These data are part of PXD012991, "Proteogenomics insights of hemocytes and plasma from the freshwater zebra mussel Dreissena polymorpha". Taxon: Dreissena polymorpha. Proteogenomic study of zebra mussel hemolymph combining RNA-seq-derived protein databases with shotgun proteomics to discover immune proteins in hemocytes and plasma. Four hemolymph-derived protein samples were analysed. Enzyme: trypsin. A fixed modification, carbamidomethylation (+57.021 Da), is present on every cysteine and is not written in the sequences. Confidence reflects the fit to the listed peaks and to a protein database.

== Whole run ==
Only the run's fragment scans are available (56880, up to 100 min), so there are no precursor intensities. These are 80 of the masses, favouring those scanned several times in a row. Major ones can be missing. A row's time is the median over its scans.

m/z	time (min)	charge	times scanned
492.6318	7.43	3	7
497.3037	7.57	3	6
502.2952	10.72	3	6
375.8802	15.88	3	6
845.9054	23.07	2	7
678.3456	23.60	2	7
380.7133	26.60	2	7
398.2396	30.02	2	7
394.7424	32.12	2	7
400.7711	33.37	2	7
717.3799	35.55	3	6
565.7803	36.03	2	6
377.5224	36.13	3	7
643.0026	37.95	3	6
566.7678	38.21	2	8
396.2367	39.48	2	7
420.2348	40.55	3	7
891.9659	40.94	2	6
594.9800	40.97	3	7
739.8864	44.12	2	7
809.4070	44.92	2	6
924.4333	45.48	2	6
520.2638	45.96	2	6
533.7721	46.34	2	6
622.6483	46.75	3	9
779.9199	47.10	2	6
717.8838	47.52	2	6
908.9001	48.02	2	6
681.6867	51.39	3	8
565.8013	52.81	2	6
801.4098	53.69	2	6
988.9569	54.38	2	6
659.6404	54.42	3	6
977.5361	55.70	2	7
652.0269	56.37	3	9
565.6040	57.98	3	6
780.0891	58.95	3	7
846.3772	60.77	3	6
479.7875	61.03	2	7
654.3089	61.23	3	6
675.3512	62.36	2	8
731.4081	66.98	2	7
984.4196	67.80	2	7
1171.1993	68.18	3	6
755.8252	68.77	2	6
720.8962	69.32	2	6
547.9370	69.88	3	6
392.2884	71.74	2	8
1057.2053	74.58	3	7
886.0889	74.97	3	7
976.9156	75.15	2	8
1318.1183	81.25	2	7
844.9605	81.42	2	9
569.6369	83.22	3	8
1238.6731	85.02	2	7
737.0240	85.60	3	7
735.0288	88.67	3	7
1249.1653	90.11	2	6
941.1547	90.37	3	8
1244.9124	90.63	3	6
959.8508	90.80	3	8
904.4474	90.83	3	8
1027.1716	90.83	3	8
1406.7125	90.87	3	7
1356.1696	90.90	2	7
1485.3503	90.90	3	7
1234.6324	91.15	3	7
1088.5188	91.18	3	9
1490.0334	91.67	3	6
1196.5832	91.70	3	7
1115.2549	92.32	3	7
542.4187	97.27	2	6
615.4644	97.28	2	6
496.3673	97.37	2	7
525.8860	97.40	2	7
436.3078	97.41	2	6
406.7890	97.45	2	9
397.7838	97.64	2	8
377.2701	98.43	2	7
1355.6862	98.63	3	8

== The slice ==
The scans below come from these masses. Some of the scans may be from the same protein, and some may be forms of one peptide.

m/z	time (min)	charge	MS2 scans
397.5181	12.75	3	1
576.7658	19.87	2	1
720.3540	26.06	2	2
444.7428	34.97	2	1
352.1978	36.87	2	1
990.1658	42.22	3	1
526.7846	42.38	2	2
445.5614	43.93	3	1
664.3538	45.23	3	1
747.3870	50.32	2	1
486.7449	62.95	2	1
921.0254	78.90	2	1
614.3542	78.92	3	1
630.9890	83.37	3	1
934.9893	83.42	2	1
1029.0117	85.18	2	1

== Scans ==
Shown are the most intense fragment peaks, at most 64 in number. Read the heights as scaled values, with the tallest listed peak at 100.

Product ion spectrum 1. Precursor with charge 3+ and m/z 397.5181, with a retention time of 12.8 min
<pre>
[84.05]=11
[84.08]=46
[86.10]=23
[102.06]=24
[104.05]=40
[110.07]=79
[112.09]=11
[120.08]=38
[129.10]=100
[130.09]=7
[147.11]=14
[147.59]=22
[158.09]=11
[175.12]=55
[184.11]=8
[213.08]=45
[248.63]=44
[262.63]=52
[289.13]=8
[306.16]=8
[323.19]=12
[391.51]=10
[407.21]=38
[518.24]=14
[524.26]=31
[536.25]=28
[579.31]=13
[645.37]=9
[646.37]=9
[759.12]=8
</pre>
Likeliest peptide: HRTEMETMR [almost certain, 99%]
Peak identities: {"imm. E-H2O": 84.05, "imm. E": 102.06, "imm. M": 104.05, "imm. H": 110.07, "imm. R-NH3": 112.09, "b(2)^2": 147.59, "y(1)-NH3": 158.09, "y(1)": 175.12, "b(4)^2": 262.63, "y(2)-NH3": 289.13, "y(2)": 306.16, "parent-H2O^3": 391.51, "y(3)": 407.21, "y(4)-H2O": 518.24, "b(4)": 524.26, "y(4)": 536.25}

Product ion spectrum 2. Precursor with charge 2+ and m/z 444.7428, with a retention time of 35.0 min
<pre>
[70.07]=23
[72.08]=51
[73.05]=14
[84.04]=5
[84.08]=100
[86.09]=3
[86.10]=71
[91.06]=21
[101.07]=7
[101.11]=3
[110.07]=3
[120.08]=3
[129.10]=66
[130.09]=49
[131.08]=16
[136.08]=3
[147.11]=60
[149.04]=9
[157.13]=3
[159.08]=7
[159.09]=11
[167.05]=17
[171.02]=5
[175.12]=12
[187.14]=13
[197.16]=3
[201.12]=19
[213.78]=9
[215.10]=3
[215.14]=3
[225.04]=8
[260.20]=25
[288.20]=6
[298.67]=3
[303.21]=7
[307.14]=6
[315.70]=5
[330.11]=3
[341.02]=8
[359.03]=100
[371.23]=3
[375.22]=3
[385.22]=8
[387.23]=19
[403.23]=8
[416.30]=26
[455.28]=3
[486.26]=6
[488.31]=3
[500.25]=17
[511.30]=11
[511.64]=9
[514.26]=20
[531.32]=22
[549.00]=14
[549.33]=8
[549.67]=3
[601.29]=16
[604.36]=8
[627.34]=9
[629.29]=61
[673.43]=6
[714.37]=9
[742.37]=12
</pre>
Likeliest peptide: RDIEDLK [about even, 50%]; else DELRDLK [less likely, 10%]; else another sequence or form [about even, 40%]
The fragments do not clearly separate these candidates.
Peak identities (top candidate): {"imm. E-H2O": 84.04, "imm. K-NH3": 84.08, "imm. L/I": 86.10, "imm. K": 101.11, "y(1)-H2O": 129.10, "y(1)-NH3": 130.09, "y(1)": 147.11, "y(2)": 260.20, "y(3)": 375.22, "b(3)": 385.22, "a(4)": 486.26, "b(4)": 514.26, "a(5)": 601.29, "b(5)": 629.29, "y(6)-H2O": 714.37, "b(6)": 742.37}

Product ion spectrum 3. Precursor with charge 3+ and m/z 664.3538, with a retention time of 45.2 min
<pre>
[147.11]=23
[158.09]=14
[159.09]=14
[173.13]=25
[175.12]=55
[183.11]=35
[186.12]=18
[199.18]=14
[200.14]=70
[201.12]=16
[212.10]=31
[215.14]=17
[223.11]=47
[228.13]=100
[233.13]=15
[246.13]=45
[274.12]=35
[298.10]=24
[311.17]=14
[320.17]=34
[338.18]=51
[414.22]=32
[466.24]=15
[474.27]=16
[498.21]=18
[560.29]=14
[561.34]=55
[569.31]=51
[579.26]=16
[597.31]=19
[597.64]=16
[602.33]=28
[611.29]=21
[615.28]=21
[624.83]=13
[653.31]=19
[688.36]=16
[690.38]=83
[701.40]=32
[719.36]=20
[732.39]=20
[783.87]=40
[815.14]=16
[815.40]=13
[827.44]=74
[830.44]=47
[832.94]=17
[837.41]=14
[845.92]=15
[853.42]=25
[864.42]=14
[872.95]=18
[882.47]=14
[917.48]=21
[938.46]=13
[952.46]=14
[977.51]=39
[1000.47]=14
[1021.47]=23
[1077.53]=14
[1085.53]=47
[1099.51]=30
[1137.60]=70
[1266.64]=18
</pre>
Likeliest peptide: LNVTTKDNKFEVQIGER [almost certain, 99%]
Peak identities: {"y(1)-NH3": 158.09, "y(1)": 175.12, "a(2)": 200.14, "b(2)": 228.13, "y(4)": 474.27, "y(5)": 602.33, "y(6)": 701.40, "y(7)": 830.44, "y(14)^2": 832.94, "y(15)^2": 882.47, "y(8)": 977.51}

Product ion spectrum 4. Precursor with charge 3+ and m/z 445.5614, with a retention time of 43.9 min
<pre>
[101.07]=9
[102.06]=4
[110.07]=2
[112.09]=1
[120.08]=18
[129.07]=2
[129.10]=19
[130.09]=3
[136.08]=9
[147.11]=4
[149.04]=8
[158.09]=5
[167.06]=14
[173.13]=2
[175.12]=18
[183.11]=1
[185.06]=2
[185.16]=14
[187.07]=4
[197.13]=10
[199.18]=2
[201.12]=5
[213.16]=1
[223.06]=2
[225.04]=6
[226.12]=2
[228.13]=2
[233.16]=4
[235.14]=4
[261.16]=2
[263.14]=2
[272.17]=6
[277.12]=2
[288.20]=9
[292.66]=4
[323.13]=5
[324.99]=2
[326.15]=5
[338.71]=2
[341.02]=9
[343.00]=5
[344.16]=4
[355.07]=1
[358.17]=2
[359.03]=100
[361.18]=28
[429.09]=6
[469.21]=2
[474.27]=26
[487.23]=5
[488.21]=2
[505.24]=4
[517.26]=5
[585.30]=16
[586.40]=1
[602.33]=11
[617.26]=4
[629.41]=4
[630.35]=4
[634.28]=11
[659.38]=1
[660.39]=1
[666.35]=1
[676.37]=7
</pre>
Compared with scan 3, the neutral mass is about 656.38 Da lighter. Shared peaks include scan 3's y(1), y(4) and y(5).
Likeliest peptide: DNKFEVQIGER [almost certain, 99%]
Peak identities: {"imm. Q": 101.07, "imm. E": 102.06, "imm. R-NH3": 112.09, "imm. F": 120.08, "y(1)-NH3": 158.09, "y(1)": 175.12, "y(5)-H2O^2": 292.66, "y(3)-NH3": 344.16, "b(3)": 358.17, "y(3)": 361.18, "y(4)": 474.27, "b(4)-H2O": 487.23, "b(4)-NH3": 488.21, "b(4)": 505.24, "y(5)-NH3": 585.30, "y(5)": 602.33, "b(5)-NH3": 617.26, "b(5)": 634.28}

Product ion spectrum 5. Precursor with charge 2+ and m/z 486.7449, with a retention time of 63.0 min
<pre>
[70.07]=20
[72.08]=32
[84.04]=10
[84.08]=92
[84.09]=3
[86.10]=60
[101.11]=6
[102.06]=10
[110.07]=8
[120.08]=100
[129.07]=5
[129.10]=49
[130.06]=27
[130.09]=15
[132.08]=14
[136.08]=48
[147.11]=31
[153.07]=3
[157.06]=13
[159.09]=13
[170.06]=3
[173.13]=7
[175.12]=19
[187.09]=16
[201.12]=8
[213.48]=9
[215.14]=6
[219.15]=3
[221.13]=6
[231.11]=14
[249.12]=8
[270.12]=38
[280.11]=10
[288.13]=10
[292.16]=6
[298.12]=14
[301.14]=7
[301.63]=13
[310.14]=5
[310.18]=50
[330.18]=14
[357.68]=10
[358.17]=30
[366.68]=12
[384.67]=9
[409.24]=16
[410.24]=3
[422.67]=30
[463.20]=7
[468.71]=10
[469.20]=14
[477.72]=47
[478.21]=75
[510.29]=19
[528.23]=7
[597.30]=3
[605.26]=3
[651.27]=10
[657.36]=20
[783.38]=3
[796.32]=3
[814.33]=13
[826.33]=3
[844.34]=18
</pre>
Likeliest peptide: EWFTVYK [almost certain, 98%]
Peak identities: {"imm. V": 72.08, "imm. E-H2O": 84.04, "imm. K-NH3": 84.08, "imm. K": 101.11, "a(1)": 102.06, "imm. F": 120.08, "y(1)-H2O": 129.10, "y(1)-NH3": 130.09, "imm. Y": 136.08, "y(1)": 147.11, "imm. W": 159.09, "a(2)": 288.13, "y(2)-H2O": 292.16, "b(2)-H2O": 298.12, "y(2)": 310.18, "y(3)": 409.24, "b(3)": 463.20, "y(4)": 510.29, "y(5)": 657.36}

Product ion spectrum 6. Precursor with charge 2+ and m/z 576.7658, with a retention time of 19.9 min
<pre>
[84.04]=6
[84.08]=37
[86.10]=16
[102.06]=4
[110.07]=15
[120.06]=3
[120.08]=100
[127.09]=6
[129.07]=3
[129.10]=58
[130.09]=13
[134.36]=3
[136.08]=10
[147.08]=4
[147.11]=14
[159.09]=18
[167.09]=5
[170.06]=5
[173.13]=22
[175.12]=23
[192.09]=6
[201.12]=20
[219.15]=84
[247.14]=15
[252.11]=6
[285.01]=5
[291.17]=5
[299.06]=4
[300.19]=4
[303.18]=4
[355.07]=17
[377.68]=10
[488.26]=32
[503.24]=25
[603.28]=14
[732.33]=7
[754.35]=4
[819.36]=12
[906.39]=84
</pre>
Likeliest peptide: FVSSEDANQR [almost certain, 99%]
Peak identities: {"imm. E-H2O": 84.04, "imm. E": 102.06, "imm. F": 120.08, "y(1)": 175.12, "a(2)": 219.15, "b(2)": 247.14, "y(2)": 303.18, "y(4)": 488.26, "y(5)": 603.28, "y(6)": 732.33, "y(7)": 819.36, "y(8)": 906.39}

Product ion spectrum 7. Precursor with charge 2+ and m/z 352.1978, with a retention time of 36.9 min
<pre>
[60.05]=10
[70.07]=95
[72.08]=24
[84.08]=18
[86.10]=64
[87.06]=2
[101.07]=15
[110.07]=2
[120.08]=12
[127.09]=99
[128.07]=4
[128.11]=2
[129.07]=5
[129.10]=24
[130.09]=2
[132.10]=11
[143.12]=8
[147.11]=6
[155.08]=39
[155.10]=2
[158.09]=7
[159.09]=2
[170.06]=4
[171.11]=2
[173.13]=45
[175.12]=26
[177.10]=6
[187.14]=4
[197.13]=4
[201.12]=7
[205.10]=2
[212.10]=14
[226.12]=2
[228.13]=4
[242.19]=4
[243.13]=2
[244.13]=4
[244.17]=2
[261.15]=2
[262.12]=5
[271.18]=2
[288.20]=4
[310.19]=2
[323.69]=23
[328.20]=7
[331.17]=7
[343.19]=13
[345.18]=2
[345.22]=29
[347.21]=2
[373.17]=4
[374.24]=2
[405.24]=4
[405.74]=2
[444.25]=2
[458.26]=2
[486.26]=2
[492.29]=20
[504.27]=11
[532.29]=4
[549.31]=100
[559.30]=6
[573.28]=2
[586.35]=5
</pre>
Likeliest peptide: GPGFGIR [almost certain, 99%]
Peak identities: {"imm. P": 70.07, "imm. L/I": 86.10, "imm. F": 120.08, "a(2)": 127.09, "internal-GI-CO": 143.12, "b(2)": 155.08, "y(1)-NH3": 158.09, "internal-GI": 171.11, "y(1)": 175.12, "internal-GF-CO": 177.10, "internal-GF": 205.10, "b(3)": 212.10, "internal-GFG": 262.12, "y(2)-NH3": 271.18, "y(2)": 288.20, "y(6)^2": 323.69, "y(3)-NH3": 328.20, "parent-H2O^2": 343.19, "y(3)": 345.22, "y(4)": 492.29, "y(5)-NH3": 532.29, "y(5)": 549.31}

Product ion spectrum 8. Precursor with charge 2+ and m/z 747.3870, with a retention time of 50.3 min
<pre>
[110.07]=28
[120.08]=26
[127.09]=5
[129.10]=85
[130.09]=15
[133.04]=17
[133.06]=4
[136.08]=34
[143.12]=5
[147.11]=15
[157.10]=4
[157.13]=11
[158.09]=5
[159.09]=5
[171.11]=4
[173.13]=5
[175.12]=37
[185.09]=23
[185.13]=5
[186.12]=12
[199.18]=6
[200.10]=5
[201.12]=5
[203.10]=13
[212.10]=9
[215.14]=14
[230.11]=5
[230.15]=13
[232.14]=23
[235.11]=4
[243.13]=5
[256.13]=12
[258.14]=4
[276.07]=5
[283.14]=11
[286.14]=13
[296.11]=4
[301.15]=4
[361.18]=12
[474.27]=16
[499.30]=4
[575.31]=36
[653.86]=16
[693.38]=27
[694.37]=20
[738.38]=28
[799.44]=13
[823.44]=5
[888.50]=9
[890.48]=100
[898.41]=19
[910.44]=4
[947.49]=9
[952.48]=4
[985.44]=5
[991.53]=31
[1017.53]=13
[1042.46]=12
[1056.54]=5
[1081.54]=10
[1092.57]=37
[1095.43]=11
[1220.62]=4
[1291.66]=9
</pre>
Likeliest peptide: TTAQTTPVSSLMTR [almost certain, 99%]
Peak identities: {"y(1)-NH3": 158.09, "y(1)": 175.12, "b(2)-H2O": 185.09, "b(2)": 203.10, "b(3)-H2O": 256.13, "internal-TAQ-H2O": 283.14, "internal-TAQ": 301.15, "y(6)": 694.37, "parent-H2O^2": 738.38, "y(8)": 890.48, "y(9)": 991.53, "y(10)": 1092.57, "y(11)": 1220.62, "y(12)": 1291.66}

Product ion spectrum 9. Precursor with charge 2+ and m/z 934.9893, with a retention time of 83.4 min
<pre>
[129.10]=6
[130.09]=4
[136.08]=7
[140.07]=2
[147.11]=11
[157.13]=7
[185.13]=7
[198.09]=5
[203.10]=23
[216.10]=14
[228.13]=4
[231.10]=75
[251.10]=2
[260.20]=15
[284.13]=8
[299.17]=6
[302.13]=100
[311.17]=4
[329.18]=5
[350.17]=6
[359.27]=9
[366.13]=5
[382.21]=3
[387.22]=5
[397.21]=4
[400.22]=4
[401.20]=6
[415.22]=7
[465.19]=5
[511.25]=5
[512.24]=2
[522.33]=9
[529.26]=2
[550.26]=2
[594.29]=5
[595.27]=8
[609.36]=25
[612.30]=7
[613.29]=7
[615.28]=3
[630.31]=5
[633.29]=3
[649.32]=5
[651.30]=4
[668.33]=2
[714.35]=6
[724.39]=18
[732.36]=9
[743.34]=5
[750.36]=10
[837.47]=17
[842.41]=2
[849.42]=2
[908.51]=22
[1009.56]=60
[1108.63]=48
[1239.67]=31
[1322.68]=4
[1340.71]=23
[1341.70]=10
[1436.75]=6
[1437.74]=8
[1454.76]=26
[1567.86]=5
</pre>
Likeliest peptide: TEALNTMVTALDSYVIK [almost certain, 99%]
Peak identities: {"y(1)-H2O": 129.10, "y(1)-NH3": 130.09, "imm. Y": 136.08, "y(1)": 147.11, "internal-AL-CO": 157.13, "internal-AL": 185.13, "internal-NT-H2O": 198.09, "a(2)": 203.10, "internal-NT": 216.10, "internal-LN": 228.13, "b(2)": 231.10, "internal-SY": 251.10, "y(2)": 260.20, "b(3)-H2O": 284.13, "internal-ALN": 299.17, "b(3)": 302.13, "internal-LNT-H2O": 311.17, "internal-LNT": 329.18, "internal-SYV": 350.17, "y(3)": 359.27, "internal-DSY": 366.13, "a(4)": 387.22, "b(4)-H2O": 397.21, "internal-ALNT": 400.22, "internal-TALD": 401.20, "b(4)": 415.22, "b(5)-NH3": 512.24, "y(4)": 522.33, "b(5)": 529.26, "y(5)": 609.36, "b(6)-H2O": 612.30, "b(6)-NH3": 613.29, "b(6)": 630.31, "y(6)": 724.39, "b(7)-H2O": 743.34, "y(7)": 837.47, "b(8)-H2O": 842.41, "y(8)": 908.51, "y(9)": 1009.56, "y(10)": 1108.63, "y(11)": 1239.67, "y(12)": 1340.71, "y(13)-H2O": 1436.75, "y(13)-H2O iso1": 1437.74, "y(13)": 1454.76}

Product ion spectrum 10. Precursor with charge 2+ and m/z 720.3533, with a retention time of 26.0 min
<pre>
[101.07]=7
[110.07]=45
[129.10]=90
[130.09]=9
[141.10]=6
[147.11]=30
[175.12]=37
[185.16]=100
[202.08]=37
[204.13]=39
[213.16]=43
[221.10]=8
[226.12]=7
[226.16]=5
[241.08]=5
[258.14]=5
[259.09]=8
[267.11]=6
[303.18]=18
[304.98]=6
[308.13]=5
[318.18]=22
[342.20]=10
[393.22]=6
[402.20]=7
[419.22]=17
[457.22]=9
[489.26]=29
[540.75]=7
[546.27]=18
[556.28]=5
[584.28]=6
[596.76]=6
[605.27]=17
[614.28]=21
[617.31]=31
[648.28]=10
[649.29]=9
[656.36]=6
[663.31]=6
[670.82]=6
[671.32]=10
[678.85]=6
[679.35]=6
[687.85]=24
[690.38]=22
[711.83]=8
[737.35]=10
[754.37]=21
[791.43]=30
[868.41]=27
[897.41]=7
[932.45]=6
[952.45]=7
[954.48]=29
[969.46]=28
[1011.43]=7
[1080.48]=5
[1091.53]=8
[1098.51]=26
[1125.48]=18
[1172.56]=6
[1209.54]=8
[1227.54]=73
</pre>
Likeliest peptide: VIEETNHQWQR [almost certain, 99%]
Peak identities: {"imm. Q": 101.07, "imm. H": 110.07, "y(1)": 175.12, "a(2)": 185.16, "b(2)": 213.16, "internal-EE-H2O": 241.08, "internal-EE": 259.09, "y(2)": 303.18, "b(3)": 342.20, "y(3)": 489.26, "y(8)-H2O^2": 540.75, "y(9)-H2O^2": 605.27, "y(9)^2": 614.28, "y(4)": 617.31, "y(10)^2": 670.82, "parent-NH3^2": 711.83, "y(5)-NH3": 737.35, "y(5)": 754.37, "y(6)": 868.41, "y(7)-NH3": 952.45, "y(7)": 969.46, "y(8)-H2O": 1080.48, "y(8)": 1098.51, "y(9)-H2O": 1209.54, "y(9)": 1227.54}

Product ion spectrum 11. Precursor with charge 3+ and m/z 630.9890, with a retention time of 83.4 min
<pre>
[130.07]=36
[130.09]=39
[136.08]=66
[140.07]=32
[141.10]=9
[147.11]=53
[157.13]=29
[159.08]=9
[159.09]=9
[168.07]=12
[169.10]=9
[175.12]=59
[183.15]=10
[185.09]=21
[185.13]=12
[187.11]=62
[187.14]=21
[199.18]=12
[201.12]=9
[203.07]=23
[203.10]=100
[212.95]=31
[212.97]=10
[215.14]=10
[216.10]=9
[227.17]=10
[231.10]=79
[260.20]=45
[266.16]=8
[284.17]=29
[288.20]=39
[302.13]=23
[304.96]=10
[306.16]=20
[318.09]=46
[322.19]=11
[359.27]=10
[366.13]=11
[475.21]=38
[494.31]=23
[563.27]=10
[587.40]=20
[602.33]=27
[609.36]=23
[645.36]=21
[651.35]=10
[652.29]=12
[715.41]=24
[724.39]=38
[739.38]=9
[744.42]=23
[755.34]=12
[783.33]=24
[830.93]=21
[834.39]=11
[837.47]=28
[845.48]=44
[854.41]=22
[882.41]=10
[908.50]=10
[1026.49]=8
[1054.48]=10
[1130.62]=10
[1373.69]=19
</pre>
Likeliest peptide: unknown

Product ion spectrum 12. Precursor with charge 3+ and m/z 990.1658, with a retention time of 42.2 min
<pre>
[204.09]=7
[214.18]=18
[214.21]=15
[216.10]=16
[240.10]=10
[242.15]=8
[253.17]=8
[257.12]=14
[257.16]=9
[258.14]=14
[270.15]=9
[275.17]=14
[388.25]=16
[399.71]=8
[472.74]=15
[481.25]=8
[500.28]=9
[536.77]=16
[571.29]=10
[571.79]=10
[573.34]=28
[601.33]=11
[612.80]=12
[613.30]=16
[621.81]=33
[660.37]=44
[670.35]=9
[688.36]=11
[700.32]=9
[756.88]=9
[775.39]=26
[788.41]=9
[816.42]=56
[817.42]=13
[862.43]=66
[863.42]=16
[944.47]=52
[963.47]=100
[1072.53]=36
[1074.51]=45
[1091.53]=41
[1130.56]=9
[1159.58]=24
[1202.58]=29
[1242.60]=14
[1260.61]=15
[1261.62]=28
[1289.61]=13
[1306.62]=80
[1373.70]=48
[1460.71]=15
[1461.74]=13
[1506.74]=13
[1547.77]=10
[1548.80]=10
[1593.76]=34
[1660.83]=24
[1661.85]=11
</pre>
Likeliest peptide: LRTETSQQQSTISSLSQQTSDSGQLQK with an M+2 precursor [almost certain, 99%]
Peak identities: {"internal-SQ": 216.10, "internal-QL": 242.15, "b(2)-NH3": 253.17, "internal-QQ": 257.12, "y(2)-H2O": 257.16, "y(2)-NH3": 258.14, "y(2)": 275.17, "y(3)": 388.25, "b(7)-H2O^2": 399.71, "b(8)^2": 472.74, "b(4)": 500.28, "b(9)^2": 536.77, "b(10)-H2O^2": 571.29, "b(10)-NH3^2": 571.79, "y(5)": 573.34, "b(5)": 601.33, "b(11)-H2O^2": 621.81, "y(6)": 660.37, "b(6)-H2O": 670.35, "b(6)": 688.36, "y(7)": 775.39, "b(7)": 816.42, "y(8)": 862.43, "b(8)": 944.47, "y(9)": 963.47, "b(9)": 1072.53, "y(10)-NH3": 1074.51, "y(10)": 1091.53, "b(10)": 1159.58, "y(11)-NH3": 1202.58, "b(11)-H2O": 1242.60, "b(11)": 1260.61, "b(11) iso1": 1261.62, "y(12)-NH3": 1289.61, "y(12)": 1306.62, "b(12)": 1373.70, "b(13)": 1460.71, "y(14)": 1506.74, "b(14)": 1547.77, "y(15)": 1593.76, "b(15)": 1660.83}

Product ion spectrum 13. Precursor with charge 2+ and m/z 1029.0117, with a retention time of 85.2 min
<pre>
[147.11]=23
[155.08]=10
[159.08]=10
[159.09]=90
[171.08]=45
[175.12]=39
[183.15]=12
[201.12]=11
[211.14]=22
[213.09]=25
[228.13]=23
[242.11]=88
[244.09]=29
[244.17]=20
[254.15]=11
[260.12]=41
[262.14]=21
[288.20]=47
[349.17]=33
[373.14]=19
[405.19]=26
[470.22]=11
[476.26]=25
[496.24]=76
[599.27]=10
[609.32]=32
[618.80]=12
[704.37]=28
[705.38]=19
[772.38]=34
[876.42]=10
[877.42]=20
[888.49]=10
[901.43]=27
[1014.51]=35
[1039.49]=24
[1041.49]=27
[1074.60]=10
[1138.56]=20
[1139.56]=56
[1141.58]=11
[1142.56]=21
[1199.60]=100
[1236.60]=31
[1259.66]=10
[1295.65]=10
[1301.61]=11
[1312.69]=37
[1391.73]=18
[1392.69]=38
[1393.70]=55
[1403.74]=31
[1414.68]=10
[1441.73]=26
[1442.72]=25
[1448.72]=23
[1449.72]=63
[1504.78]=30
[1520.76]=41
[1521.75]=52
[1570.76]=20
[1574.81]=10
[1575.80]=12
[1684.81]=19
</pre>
Likeliest peptide: STALNEELGQIEYIFSDK [almost certain, 99%]
Peak identities: {"y(1)": 147.11, "b(2)-H2O": 171.08, "internal-LN": 228.13, "b(3)-H2O": 242.11, "internal-NE": 244.09, "b(3)": 260.12, "y(2)": 262.14, "y(3)": 349.17, "internal-NEE": 373.14, "b(5)-NH3": 470.22, "y(4)": 496.24, "b(6)-NH3": 599.27, "y(5)": 609.32, "y(6)": 772.38, "y(7)": 901.43, "y(8)": 1014.51, "b(11)-H2O": 1138.56, "b(11)-NH3": 1139.56, "y(9)": 1142.56, "y(10)": 1199.60, "y(11)-NH3": 1295.65, "y(11)": 1312.69, "y(12)": 1441.73, "y(13)": 1570.76, "y(14)": 1684.81}

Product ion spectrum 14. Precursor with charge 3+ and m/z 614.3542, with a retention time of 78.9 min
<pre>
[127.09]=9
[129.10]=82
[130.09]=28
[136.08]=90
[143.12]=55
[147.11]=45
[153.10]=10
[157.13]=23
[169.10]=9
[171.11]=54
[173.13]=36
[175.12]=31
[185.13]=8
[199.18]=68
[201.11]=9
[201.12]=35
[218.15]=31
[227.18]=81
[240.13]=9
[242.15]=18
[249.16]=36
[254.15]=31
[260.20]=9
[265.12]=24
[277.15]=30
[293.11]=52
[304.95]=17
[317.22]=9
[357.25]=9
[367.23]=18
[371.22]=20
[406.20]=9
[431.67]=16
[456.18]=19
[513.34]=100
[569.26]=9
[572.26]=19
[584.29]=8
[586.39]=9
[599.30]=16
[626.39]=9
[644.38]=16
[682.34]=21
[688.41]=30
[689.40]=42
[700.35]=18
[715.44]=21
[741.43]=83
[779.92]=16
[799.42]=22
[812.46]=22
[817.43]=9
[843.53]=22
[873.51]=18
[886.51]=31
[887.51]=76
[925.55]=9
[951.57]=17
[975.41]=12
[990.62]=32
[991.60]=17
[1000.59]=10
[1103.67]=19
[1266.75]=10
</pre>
Likeliest peptide: VTLDTSTVVLAPMPGVLK [almost certain, 99%]
Peak identities: {"y(1)-H2O": 129.10, "y(1)-NH3": 130.09, "y(1)": 147.11, "a(2)": 173.13, "b(2)": 201.12, "internal-PGV": 254.15, "y(2)": 260.20, "internal-PGVL": 367.23, "y(7)^2": 371.22, "y(5)": 513.34, "b(6)-H2O": 599.30, "y(6)": 644.38, "b(7)-H2O": 700.35, "y(7)": 741.43, "b(8)-H2O": 799.42, "b(8)": 817.43, "y(9)": 925.55}
Further peaks fit a co-eluting peptide: VAIYEYLFKEGVLVAK, charge 3, m/z 614.69; its peaks: b(2) 171.11, y(2) 218.15, y(3) 317.22, y(6) 586.39, y(7) 715.44, y(8) 843.53

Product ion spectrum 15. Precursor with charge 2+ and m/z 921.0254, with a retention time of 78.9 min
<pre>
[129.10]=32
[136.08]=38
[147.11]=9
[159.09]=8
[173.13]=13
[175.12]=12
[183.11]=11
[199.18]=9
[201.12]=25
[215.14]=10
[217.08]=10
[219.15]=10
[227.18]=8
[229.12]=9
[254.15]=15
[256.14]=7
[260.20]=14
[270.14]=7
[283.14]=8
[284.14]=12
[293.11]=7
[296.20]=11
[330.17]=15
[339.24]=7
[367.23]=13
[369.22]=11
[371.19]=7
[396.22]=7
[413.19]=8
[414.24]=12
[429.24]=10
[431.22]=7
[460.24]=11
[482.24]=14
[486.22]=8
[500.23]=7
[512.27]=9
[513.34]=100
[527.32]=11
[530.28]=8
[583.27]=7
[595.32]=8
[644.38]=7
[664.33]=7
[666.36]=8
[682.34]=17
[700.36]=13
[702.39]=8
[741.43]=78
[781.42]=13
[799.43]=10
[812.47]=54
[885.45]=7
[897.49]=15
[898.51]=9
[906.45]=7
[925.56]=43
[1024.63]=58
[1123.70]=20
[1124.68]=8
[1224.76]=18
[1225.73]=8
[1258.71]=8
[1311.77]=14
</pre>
The same neutral mass as scan 14, at another charge and at about the same time. Shared peaks include scan 14's b(2), y(1), y(2), y(5), y(6), y(7) and y(9).
Likeliest peptide: VTLDTSTVVLAPMPGVLK [almost certain, 99%]
Peak identities: {"y(1)-H2O": 129.10, "y(1)": 147.11, "a(2)": 173.13, "b(2)-H2O": 183.11, "b(2)": 201.12, "internal-TL": 215.14, "internal-DT": 217.08, "internal-LD": 229.12, "internal-PGV": 254.15, "y(2)": 260.20, "b(3)-H2O": 296.20, "internal-TLD": 330.17, "internal-PGVL": 367.23, "b(4)": 429.24, "b(5)-H2O": 512.27, "y(5)": 513.34, "b(5)": 530.28, "internal-PMPGVL": 595.32, "y(6)": 644.38, "b(7)-H2O": 700.36, "y(7)": 741.43, "b(8)-H2O": 799.43, "y(8)": 812.47, "y(9)": 925.56, "y(10)": 1024.63, "y(11)": 1123.70, "y(13)": 1311.77}

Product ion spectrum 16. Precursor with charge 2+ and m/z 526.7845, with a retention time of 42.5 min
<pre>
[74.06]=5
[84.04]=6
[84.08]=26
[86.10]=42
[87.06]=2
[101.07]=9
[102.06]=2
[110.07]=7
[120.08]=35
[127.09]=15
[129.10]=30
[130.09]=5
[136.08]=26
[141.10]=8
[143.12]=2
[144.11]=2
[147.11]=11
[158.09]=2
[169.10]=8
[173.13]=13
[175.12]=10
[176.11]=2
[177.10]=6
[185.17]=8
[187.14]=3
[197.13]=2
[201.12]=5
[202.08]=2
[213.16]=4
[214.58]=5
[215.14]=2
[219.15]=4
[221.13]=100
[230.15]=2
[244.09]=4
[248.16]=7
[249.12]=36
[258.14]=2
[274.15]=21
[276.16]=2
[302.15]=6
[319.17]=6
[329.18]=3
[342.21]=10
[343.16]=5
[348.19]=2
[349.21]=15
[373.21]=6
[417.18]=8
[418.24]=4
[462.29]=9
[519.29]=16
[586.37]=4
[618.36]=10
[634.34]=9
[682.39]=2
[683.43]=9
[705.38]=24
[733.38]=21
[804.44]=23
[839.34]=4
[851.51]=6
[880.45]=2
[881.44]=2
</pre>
Likeliest peptide: TFVAGDITTK [almost certain, 99%]
Peak identities: {"a(1)": 74.06, "imm. K-NH3": 84.08, "imm. L/I": 86.10, "imm. F": 120.08, "y(1)-H2O": 129.10, "y(1)-NH3": 130.09, "y(1)": 147.11, "internal-IT-CO": 187.14, "internal-IT-H2O": 197.13, "internal-IT": 215.14, "a(2)": 221.13, "y(2)-H2O": 230.15, "internal-AGD": 244.09, "y(2)": 248.16, "b(2)": 249.12, "internal-VAGD": 343.16, "b(3)": 348.19, "y(3)": 349.21, "y(4)": 462.29, "y(6)": 634.34, "y(7)": 705.38, "y(8)": 804.44}

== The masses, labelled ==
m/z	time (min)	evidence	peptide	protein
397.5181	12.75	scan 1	HRTEMETMR	CAP-Gly domain-containing protein (A0A9D4MVN1)
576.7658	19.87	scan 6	FVSSEDANQR	Receptor ligand binding region domain-containing protein (A0A9D4ILA7)
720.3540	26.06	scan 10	VIEETNHQWQR	Inorganic pyrophosphatase (A0A9D4LPG1)
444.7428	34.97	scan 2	RDIEDLK (uncertain)	-
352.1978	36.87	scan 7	GPGFGIR	NADH dehydrogenase [ubiquinone] flavoprotein 2, mitochondrial (A0A9D4E4V0)
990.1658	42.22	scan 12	LRTETSQQQSTISSLSQQTSDSGQLQK with an M+2 precursor	CAP-Gly domain-containing protein (A0A9D4MVN1)
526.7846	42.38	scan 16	TFVAGDITTK	Propionyl-CoA carboxylase alpha chain, mitochondrial (A0A9D4JEA1)
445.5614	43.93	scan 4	DNKFEVQIGER	Propionyl-CoA carboxylase alpha chain, mitochondrial (A0A9D4JEA1)
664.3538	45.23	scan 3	LNVTTKDNKFEVQIGER	Propionyl-CoA carboxylase alpha chain, mitochondrial (A0A9D4JEA1)
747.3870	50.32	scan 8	TTAQTTPVSSLMTR	CAP-Gly domain-containing protein (A0A9D4MVN1)
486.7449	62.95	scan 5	EWFTVYK	Inorganic pyrophosphatase (A0A9D4LPG1)
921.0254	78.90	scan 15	VTLDTSTVVLAPMPGVLK	Propionyl-CoA carboxylase alpha chain, mitochondrial (A0A9D4JEA1)
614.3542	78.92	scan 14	VTLDTSTVVLAPMPGVLK	Propionyl-CoA carboxylase alpha chain, mitochondrial (A0A9D4JEA1)
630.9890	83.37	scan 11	unlabelled	-
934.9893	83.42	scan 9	TEALNTMVTALDSYVIK	Propionyl-CoA carboxylase alpha chain, mitochondrial (A0A9D4JEA1)
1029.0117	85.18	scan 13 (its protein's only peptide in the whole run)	STALNEELGQIEYIFSDK	Phospholipid-transporting ATPase (A0A9D4DA77) (rests on one peptide)

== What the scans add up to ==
- Scans 1, 8 and 12: 3 peptides of CAP-Gly domain-containing protein (DPMN_007146, A0A9D4MVN1). These scans cover residues 324-337, 979-1005 and 1108-1116 of its 1564 residues.
- Scans 3, 4, 9, 14, 15 and 16: 5 peptides of Propionyl-CoA carboxylase alpha chain, mitochondrial (DPMN_138067, A0A9D4JEA1). These scans cover residues 431-447, 464-473, 543-559 and 625-642 of its 699 residues.
- Scans 5 and 10: 2 peptides of Inorganic pyrophosphatase (DPMN_024284, A0A9D4LPG1). These scans cover residues 189-195 and 220-230 of its 292 residues.